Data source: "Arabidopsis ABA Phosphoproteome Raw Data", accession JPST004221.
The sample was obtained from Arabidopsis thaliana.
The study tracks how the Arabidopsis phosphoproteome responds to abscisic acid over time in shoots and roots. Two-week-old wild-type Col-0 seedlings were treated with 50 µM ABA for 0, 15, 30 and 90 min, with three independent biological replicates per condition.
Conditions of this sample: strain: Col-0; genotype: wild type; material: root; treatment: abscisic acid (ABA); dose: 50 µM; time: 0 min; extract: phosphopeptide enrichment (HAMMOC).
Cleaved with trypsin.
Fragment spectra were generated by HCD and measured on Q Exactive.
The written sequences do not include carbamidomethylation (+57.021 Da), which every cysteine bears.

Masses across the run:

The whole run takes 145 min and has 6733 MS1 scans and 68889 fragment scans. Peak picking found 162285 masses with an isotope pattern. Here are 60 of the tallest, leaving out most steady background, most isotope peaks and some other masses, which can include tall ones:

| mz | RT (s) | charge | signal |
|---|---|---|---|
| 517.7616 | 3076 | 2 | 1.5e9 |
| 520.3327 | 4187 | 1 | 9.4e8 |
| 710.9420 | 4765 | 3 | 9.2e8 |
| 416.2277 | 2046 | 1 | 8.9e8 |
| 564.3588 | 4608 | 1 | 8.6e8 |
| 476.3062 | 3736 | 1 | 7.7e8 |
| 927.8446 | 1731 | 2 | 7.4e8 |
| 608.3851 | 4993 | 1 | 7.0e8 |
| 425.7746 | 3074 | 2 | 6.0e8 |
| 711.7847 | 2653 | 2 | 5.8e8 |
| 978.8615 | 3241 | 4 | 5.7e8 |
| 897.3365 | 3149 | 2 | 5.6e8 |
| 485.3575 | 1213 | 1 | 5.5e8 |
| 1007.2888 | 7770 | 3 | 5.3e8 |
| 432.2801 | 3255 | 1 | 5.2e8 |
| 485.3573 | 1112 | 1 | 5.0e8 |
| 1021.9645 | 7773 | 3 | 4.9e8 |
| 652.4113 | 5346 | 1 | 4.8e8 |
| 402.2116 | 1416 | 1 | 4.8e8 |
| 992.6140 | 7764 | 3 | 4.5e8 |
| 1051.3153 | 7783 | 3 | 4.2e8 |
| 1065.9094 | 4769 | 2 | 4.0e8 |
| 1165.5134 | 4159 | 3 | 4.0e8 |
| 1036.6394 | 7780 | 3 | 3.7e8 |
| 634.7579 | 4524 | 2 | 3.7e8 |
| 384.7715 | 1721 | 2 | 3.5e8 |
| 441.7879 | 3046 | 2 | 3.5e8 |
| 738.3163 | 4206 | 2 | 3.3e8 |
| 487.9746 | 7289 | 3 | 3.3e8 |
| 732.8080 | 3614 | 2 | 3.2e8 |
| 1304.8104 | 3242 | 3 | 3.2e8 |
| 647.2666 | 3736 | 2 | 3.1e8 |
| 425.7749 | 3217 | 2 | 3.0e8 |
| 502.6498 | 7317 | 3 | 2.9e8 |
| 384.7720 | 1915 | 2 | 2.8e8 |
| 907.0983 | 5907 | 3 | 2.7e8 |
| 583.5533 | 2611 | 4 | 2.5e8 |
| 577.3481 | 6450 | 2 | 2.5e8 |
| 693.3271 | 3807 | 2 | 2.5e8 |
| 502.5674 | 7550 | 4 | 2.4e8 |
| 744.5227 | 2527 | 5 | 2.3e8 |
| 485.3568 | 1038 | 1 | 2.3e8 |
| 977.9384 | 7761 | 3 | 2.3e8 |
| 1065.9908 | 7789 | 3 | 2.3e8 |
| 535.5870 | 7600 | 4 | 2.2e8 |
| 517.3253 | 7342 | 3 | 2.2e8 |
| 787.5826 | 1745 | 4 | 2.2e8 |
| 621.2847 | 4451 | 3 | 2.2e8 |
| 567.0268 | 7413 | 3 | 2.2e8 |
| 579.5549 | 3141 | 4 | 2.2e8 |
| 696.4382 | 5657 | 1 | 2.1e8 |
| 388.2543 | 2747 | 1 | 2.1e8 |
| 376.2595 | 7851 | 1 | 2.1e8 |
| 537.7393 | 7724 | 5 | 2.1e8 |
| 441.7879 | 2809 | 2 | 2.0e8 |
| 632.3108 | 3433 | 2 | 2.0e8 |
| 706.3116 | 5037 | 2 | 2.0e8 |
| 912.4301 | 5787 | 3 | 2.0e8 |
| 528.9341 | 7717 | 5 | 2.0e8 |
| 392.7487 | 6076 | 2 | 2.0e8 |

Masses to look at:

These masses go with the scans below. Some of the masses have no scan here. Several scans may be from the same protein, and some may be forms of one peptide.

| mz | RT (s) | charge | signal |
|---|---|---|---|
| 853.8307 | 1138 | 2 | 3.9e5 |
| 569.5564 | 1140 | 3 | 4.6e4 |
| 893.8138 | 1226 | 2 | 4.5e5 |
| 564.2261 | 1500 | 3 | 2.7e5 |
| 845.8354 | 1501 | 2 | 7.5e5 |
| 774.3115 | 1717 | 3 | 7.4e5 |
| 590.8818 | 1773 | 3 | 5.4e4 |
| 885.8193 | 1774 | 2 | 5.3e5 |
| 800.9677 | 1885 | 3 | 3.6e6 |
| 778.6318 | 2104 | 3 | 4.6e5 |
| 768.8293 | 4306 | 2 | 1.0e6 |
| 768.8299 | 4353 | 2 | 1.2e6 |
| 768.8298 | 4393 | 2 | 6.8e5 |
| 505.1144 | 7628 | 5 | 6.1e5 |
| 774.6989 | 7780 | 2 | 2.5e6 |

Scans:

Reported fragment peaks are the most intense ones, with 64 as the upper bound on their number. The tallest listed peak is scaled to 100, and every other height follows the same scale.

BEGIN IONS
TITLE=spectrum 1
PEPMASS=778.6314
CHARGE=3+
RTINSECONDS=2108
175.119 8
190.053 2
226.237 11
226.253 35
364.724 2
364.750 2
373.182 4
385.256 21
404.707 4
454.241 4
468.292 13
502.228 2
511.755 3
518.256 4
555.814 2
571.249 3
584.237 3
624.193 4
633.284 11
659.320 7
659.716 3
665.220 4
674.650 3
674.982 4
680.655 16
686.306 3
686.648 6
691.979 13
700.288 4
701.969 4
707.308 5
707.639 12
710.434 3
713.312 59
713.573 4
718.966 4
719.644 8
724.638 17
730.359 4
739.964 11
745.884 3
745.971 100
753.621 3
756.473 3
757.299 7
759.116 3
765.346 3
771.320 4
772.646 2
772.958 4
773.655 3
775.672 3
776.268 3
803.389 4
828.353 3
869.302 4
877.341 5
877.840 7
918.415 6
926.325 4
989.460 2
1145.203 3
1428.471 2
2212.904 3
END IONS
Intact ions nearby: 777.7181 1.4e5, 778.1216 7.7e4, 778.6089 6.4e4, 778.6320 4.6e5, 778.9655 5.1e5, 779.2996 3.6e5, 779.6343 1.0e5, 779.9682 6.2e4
Candidate sequences:
1) RTDES[+79.9663]EAM[+15.9949]S[+79.9663]EDVNKT[+79.9663]PLR (very strong)
Peak assignments:
175.119: y1
385.256: y3
404.707: y6++
454.241: y7++
511.755: y8++
373.182: b3
502.228: b4
869.302: b7
468.292: y4-H3PO4
710.434: y6-H3PO4
571.249: b5-H3PO4
700.288: b6-H3PO4
771.320: b7-H3PO4
665.220: b11-H3PO4++
926.325: b15-H3PO4++
745.971: precursor-H3PO4+++
757.299: precursor-CH4SO+++
772.958: precursor-NH3+++

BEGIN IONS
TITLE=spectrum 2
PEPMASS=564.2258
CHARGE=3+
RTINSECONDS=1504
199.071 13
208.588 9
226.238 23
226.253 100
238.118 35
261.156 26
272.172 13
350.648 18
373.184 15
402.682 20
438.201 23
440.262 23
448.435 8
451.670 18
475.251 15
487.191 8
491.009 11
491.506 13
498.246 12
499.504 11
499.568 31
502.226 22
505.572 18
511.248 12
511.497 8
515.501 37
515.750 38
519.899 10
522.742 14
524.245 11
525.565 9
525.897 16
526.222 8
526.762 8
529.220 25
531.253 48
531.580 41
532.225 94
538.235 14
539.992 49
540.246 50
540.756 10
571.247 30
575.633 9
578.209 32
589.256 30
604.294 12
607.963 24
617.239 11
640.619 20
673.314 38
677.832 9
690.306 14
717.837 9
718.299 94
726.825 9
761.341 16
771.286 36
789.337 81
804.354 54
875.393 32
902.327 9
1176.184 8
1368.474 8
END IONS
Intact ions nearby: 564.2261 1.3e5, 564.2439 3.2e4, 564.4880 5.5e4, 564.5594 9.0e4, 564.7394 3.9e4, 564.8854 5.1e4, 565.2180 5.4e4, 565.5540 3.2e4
Candidate sequences:
1) RTDESEAMS[+79.9663]EDVNK (very strong)
Peak assignments:
261.156: y2
475.251: y4
604.294: y5
771.286: y6
902.327: y7
451.670: y7++
487.191: y8++
373.184: b3
502.226: b4
589.256: b5
718.299: b6
789.337: b7
673.314: y6-H3PO4
804.354: y7-H3PO4
402.682: y7-H3PO4++
875.393: y8-H3PO4
438.201: y8-H3PO4++
571.247: b5-H2O
350.648: b6-H2O++
617.239: b11-H3PO4++
690.306: a6
761.341: a7

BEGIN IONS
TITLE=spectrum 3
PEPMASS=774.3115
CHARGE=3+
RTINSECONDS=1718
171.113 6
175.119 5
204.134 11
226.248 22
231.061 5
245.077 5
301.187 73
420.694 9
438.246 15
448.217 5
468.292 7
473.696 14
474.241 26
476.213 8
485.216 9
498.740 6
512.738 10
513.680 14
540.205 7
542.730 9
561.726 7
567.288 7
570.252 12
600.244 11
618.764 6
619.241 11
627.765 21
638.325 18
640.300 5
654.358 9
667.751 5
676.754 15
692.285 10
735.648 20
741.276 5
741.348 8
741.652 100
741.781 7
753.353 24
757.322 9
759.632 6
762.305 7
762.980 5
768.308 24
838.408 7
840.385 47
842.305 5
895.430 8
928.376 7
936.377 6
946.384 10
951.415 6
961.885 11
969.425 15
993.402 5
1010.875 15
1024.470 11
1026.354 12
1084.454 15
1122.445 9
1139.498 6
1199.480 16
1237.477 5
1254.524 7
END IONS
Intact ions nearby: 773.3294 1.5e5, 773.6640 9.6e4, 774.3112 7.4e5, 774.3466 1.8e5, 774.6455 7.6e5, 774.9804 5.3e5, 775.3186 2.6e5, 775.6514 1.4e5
Candidate sequences:
1) TPLRADS[+79.9663]DGEDDESDAEHPGK (strong)
Peak assignments:
204.134: y2
301.187: y3
438.246: y4
567.288: y5
638.325: y6
753.353: y7
840.385: y8
420.694: y8++
969.425: y9
485.216: y9++
1084.454: y10
542.730: y10++
1199.480: y11
600.244: y11++
468.292: b4
654.358: b6
936.377: b8
993.402: b9
1122.445: b10
561.726: b10++
1237.477: b11
619.241: b11++
676.754: b12++
741.276: b13++
842.305: b15++
1010.875: b18++
951.415: y9-H2O
476.213: y9-H2O++
741.781: y14-H2O++
838.408: b8-H3PO4
895.430: b9-H3PO4
448.217: b9-H3PO4++
1024.470: b10-H3PO4
512.738: b10-H3PO4++
1139.498: b11-H3PO4
570.252: b11-H3PO4++
1254.524: b12-H3PO4
627.765: b12-H3PO4++
667.751: b12-H2O++
692.285: b13-H3PO4++
961.885: b18-H3PO4++
171.113: a2
741.652: precursor-H3PO4+++
768.308: precursor-H2O+++
231.061: int(DD)
245.077: int(ED)

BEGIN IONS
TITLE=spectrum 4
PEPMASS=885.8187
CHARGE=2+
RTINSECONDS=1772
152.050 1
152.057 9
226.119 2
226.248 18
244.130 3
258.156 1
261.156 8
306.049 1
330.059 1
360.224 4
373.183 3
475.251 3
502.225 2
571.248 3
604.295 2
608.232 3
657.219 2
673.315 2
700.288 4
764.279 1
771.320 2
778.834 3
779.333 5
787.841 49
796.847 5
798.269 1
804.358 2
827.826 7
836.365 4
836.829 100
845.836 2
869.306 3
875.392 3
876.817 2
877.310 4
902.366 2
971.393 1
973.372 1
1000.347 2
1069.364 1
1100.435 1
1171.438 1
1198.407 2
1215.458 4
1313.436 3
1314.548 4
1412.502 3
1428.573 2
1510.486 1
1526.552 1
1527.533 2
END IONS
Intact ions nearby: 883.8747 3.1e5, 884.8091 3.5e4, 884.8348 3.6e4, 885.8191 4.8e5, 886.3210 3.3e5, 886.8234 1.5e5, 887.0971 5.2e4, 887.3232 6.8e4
Compared with scan 2, the neutral mass is about 79.97 Da heavier. The peaks in common include scan 2's b3, b4, y2, y4 and y5. Shifted by that mass: scan 2's b6 to 798.269, b7 to 869.306.
Candidate sequences:
1) RTDES[+79.9663]EAMS[+79.9663]EDVNK (very strong)
Peak assignments:
261.156: y2
360.224: y3
475.251: y4
604.295: y5
973.372: y8
258.156: b2
373.183: b3
502.225: b4
798.269: b6
869.306: b7
1000.347: b8
1510.486: b12
244.130: y2-NH3
673.315: y6-H3PO4
804.358: y7-H3PO4
875.392: y8-H3PO4
1171.438: y10-H3PO4
571.248: b5-H3PO4
700.288: b6-H3PO4
771.320: b7-H3PO4
902.366: b8-H3PO4
1069.364: b9-H3PO4
1198.407: b10-H3PO4
1313.436: b11-H3PO4
657.219: b11-H3PO4++
1412.502: b12-H3PO4
1526.552: b13-H3PO4
836.829: precursor-H3PO4++
876.817: precursor-H2O++
877.310: precursor-NH3++

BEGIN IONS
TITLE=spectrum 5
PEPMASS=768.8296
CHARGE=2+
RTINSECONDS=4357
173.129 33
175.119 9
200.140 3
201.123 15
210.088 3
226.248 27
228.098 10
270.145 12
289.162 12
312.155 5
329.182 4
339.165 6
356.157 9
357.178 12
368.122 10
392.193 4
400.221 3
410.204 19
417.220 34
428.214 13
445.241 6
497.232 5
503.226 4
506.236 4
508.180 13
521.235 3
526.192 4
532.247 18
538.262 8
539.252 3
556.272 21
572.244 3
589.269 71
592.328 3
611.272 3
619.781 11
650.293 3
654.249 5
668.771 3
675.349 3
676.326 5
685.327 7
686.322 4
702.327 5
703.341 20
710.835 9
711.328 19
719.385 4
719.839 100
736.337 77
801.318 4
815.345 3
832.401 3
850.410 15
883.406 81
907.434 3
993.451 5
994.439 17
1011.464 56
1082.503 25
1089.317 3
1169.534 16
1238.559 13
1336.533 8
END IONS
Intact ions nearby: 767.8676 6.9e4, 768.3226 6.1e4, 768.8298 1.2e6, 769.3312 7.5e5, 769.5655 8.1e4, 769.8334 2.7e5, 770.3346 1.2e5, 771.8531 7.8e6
Candidate sequences:
1) SLS[+79.9663]SASTILAPDS[+79.9663]K (strong)
Peak assignments:
506.236: y9++
1082.503: y10
1169.534: y11
1336.533: y12
668.771: y12++
201.123: b2
368.122: b3
526.192: b5
1011.464: b10
994.439: y9-NH3
497.232: y9-H2O++
1238.559: y12-H3PO4
619.781: y12-H3PO4++
676.326: y13-H3PO4++
270.145: b3-H3PO4
357.178: b4-H3PO4
428.214: b5-H3PO4
508.180: b5-H2O
993.451: b10-H2O
173.129: a2
719.839: precursor-H3PO4++

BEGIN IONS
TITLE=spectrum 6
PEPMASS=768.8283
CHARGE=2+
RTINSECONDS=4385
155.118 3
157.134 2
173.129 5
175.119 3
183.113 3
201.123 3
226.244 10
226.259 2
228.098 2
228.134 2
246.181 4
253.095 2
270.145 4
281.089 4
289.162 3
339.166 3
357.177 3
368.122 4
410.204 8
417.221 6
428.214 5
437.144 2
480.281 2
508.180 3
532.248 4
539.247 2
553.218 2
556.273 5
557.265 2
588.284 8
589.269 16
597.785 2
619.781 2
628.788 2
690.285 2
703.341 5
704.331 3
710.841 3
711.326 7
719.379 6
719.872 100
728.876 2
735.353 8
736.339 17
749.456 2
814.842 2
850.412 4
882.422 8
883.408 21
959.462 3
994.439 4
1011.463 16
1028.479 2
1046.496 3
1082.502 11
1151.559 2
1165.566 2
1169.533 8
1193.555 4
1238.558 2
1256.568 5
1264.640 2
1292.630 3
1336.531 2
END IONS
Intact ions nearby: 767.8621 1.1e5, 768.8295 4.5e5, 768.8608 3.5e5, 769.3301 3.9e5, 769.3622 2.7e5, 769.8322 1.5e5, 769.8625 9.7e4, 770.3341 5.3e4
Same precursor as scan 5 and at about the same time. A modification may sit on another residue here, which would move the fragments between the two sites. Shared peaks include that scan's b3, b10, y10 and y11.
Candidate sequences:
1) S[+79.9663]LSSASTILAPDS[+79.9663]K (moderate)
2) SLS[+79.9663]SASTILAPDS[+79.9663]K (very weak)
Positional isomers that this scan does not fully resolve.
Peak assignments (first sequence):
1082.502: y10
1169.533: y11
1256.568: y12
628.788: y12++
281.089: b2
368.122: b3
1011.463: b10
994.439: y9-NH3
1238.558: y12-H2O
619.781: y12-H2O++
183.113: b2-H3PO4
270.145: b3-H3PO4
357.177: b4-H3PO4
437.144: b4-H2O
428.214: b5-H3PO4
508.180: b5-H2O
253.095: a2

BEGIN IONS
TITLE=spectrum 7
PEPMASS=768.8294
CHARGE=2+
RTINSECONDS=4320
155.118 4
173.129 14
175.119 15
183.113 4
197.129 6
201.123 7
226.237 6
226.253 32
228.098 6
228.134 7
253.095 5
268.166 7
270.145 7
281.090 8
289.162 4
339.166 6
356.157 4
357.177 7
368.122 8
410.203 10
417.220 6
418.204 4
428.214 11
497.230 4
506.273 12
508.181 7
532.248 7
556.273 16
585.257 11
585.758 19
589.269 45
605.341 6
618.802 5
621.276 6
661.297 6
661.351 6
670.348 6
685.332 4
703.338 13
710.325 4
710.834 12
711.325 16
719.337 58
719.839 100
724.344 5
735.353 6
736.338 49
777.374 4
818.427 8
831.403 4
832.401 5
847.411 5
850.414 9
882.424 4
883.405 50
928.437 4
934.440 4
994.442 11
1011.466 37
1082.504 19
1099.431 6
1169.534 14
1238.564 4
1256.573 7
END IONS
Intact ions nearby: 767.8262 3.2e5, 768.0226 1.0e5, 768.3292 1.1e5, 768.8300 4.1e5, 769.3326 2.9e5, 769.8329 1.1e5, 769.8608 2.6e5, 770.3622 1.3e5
The same precursor as scan 5. A modification may sit on another residue here, which would move the fragments between the two sites. Shared peaks include that scan's b3, b10, y10 and y11.
Candidate sequences:
1) S[+79.9663]LSSASTILAPDS[+79.9663]K (strong)
Peak assignments:
710.325: y6
1082.504: y10
1169.534: y11
1256.573: y12
685.332: y13++
281.090: b2
368.122: b3
1011.466: b10
994.442: y9-NH3
497.230: y9-H2O++
1238.564: y12-H2O
183.113: b2-H3PO4
270.145: b3-H3PO4
357.177: b4-H3PO4
428.214: b5-H3PO4
508.181: b5-H2O
253.095: a2
719.839: precursor-H3PO4++

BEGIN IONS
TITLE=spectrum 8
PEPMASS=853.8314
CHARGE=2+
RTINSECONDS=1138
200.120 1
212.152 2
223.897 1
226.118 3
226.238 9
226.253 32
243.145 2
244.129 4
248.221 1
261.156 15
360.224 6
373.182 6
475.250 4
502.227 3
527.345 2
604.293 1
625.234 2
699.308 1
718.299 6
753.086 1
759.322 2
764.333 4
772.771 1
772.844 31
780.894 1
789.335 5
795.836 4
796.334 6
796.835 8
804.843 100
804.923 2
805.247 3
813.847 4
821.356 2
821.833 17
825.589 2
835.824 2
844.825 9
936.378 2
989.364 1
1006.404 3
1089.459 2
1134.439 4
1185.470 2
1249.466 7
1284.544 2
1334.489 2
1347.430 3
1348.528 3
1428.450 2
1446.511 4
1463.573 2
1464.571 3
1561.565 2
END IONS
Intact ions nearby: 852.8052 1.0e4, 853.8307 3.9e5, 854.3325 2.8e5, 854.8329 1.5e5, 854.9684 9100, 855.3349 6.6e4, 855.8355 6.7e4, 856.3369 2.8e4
Compared with scan 2, this peptide measures about 15.99 Da heavier. Shared peaks include scan 2's b3, b4, b6, b7, y2, y4 and y5.
Candidate sequences:
1) RTDESEAM[+15.9949]S[+79.9663]EDVNK (very strong)
Peak assignments:
261.156: y2
360.224: y3
475.250: y4
604.293: y5
989.364: y8
1334.489: y11
373.182: b3
502.227: b4
718.299: b6
789.335: b7
936.378: b8
1347.430: b11
1446.511: b12
243.145: y2-H2O
244.129: y2-NH3
1134.439: b10-H3PO4
1249.466: b11-H3PO4
625.234: b11-H3PO4++
1348.528: b12-H3PO4
804.843: precursor-H3PO4++
821.833: precursor-CH4SO++
844.825: precursor-H2O++

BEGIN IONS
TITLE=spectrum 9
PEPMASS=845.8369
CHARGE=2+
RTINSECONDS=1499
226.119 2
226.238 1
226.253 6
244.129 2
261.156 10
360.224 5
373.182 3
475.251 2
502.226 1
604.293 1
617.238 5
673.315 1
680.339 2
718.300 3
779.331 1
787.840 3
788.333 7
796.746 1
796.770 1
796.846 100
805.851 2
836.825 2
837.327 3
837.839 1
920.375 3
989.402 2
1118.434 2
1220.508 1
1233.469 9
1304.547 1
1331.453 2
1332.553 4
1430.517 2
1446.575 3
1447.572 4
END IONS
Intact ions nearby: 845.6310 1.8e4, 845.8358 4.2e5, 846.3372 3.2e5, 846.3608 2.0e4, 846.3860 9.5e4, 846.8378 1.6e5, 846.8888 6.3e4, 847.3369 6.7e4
The same neutral mass as scan 2, at another charge and at about the same time. Shared peaks include scan 2's b3, b4, b6, y2, y4 and y5.
Candidate sequences:
1) RTDESEAMS[+79.9663]EDVNK (very strong)
Peak assignments:
261.156: y2
360.224: y3
475.251: y4
604.293: y5
373.182: b3
502.226: b4
718.300: b6
920.375: b8
1331.453: b11
1430.517: b12
244.129: y2-NH3
673.315: y6-H3PO4
1220.508: y11-H3PO4
989.402: b9-H3PO4
1118.434: b10-H3PO4
1233.469: b11-H3PO4
617.238: b11-H3PO4++
1446.575: b13-H3PO4
796.846: precursor-H3PO4++
836.825: precursor-H2O++
837.327: precursor-NH3++
1447.572: b13-H3PO4 isotope

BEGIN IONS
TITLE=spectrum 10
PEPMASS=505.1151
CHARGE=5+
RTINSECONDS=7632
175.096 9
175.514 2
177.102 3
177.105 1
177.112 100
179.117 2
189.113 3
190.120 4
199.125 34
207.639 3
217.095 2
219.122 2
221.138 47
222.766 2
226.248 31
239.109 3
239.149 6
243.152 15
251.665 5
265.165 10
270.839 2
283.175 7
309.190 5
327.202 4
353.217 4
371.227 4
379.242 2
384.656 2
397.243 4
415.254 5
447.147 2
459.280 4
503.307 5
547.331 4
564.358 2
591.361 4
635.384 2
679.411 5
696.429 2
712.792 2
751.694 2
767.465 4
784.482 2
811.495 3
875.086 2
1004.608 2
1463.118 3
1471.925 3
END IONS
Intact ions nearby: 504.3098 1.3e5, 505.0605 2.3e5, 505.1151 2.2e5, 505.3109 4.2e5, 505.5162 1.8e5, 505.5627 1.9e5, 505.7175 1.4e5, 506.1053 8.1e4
Candidate sequences: unknown

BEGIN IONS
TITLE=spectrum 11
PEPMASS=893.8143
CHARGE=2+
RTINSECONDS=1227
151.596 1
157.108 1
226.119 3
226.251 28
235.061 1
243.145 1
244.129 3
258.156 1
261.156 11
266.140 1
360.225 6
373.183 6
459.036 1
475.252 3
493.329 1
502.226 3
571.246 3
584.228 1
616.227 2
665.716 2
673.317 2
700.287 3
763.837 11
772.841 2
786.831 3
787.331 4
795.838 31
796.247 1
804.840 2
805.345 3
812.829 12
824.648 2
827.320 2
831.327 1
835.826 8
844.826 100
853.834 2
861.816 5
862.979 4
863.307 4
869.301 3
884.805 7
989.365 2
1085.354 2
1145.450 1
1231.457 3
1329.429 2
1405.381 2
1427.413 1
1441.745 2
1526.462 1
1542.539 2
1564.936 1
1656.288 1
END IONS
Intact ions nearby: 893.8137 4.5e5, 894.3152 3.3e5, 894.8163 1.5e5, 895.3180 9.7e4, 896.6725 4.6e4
Compared with scan 8, the neutral mass is about 79.97 Da heavier. The peaks in common include that scan's b3, b4, y2, y3, y4 and y8. Shifted by that mass: scan 8's b7 to 869.301, b11 to 1427.413, b12 to 1526.462.
Candidate sequences:
1) RTDES[+79.9663]EAM[+15.9949]S[+79.9663]EDVNK (very strong)
Peak assignments:
261.156: y2
360.225: y3
475.252: y4
989.365: y8
258.156: b2
373.183: b3
502.226: b4
869.301: b7
1427.413: b11
1526.462: b12
243.145: y2-H2O
244.129: y2-NH3
673.317: y6-H3PO4
571.246: b5-H3PO4
700.287: b6-H3PO4
1085.354: b9-H3PO4
1329.429: b11-H3PO4
1542.539: b13-H3PO4
844.826: precursor-H3PO4++
861.816: precursor-CH4SO++
884.805: precursor-H2O++

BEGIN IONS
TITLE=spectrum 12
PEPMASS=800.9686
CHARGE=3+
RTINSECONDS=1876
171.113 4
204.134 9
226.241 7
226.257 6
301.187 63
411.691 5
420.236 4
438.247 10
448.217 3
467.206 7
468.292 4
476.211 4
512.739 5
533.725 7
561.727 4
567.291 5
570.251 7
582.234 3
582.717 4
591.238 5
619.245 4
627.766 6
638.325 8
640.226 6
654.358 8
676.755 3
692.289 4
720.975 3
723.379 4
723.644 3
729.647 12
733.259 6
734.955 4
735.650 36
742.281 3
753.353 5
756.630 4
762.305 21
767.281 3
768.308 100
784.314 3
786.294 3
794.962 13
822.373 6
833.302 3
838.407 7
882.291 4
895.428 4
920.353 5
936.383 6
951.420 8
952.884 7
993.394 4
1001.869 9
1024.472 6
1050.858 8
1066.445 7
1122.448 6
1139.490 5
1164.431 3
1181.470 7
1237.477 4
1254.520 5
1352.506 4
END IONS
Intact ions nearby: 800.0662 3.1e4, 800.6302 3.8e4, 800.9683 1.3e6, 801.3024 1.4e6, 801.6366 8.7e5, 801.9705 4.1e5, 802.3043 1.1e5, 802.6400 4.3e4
Relative to scan 3, this peptide measures about 79.97 Da heavier. Recurring here: that scan's b11++, b12++, y2, y3, y4, y5, y6 and y7. Shifted by that mass, divided by the ion's charge: scan 3's b15++ to 882.291, b18++ to 1050.858, y8 to 920.353, y10 to 1164.431, y10++ to 582.717.
Candidate sequences:
1) TPLRADS[+79.9663]DGEDDES[+79.9663]DAEHPGK (strong)
2) T[+79.9663]PLRADSDGEDDES[+79.9663]DAEHPGK (very weak)
Positional isomers that this scan does not fully resolve.
Peak assignments (first sequence):
204.134: y2
301.187: y3
438.247: y4
567.291: y5
638.325: y6
753.353: y7
920.353: y8
1164.431: y10
582.717: y10++
640.226: y11++
733.259: y13++
767.281: y20+++
468.292: b4
654.358: b6
936.383: b8
993.394: b9
1122.448: b10
561.727: b10++
1237.477: b11
619.245: b11++
1352.506: b12
676.755: b12++
882.291: b15++
1050.858: b18++
420.236: y4-H2O
822.373: y8-H3PO4
411.691: y8-H3PO4++
951.420: y9-H3PO4
476.211: y9-H3PO4++
1066.445: y10-H3PO4
533.725: y10-H3PO4++
1181.470: y11-H3PO4
591.238: y11-H3PO4++
723.379: b7-H3PO4
838.407: b8-H3PO4
895.428: b9-H3PO4
448.217: b9-H3PO4++
1024.472: b10-H3PO4
512.739: b10-H3PO4++
1139.490: b11-H3PO4
570.251: b11-H3PO4++
1254.520: b12-H3PO4
627.766: b12-H3PO4++
692.289: b13-H3PO4++
833.302: b15-H3PO4++
1001.869: b18-H3PO4++
171.113: a2
768.308: precursor-H3PO4+++
794.962: precursor-H2O+++

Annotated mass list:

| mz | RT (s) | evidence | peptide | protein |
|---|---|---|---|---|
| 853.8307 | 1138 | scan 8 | RTDESEAM[+15.9949]S[+79.9663]EDVNK | CRWN1 |
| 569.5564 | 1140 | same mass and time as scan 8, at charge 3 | RTDESEAM[+15.9949]S[+79.9663]EDVNK | CRWN1 |
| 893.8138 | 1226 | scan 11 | RTDES[+79.9663]EAM[+15.9949]S[+79.9663]EDVNK | CRWN1 |
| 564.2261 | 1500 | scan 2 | RTDESEAMS[+79.9663]EDVNK | CRWN1 |
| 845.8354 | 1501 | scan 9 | RTDESEAMS[+79.9663]EDVNK | CRWN1 |
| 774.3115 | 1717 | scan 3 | TPLRADS[+79.9663]DGEDDESDAEHPGK | CRWN1 |
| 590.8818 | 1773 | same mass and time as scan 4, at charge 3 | RTDES[+79.9663]EAMS[+79.9663]EDVNK | CRWN1 |
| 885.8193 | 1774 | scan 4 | RTDES[+79.9663]EAMS[+79.9663]EDVNK | CRWN1 |
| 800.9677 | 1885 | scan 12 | TPLRADS[+79.9663]DGEDDES[+79.9663]DAEHPGK (site uncertain) | CRWN1 |
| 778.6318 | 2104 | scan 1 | RTDES[+79.9663]EAM[+15.9949]S[+79.9663]EDVNKT[+79.9663]PLR | CRWN1 |
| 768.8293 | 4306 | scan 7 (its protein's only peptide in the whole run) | S[+79.9663]LSSASTILAPDS[+79.9663]K | Pentatricopeptide repeat-containing protein At1g61870, mitochondrial (A0A654EK76) (rests on one peptide) |
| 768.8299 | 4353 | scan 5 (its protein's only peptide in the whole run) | SLS[+79.9663]SASTILAPDS[+79.9663]K | Pentatricopeptide repeat-containing protein At1g61870, mitochondrial (A0A654EK76) (rests on one peptide) |
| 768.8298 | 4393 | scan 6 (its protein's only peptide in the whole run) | S[+79.9663]LSSASTILAPDS[+79.9663]K (site uncertain) | Pentatricopeptide repeat-containing protein At1g61870, mitochondrial (A0A654EK76) (rests on one peptide) |
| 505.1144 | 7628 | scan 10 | no label | - |
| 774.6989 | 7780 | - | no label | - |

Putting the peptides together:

- Scans 1, 2, 3, 4, 8, 9, 11 and 12: 3 peptides of Protein CROWDED NUCLEI 1 (CRWN1, F4HRT5). These scans cover residues 1085-1119 of its 1132 residues.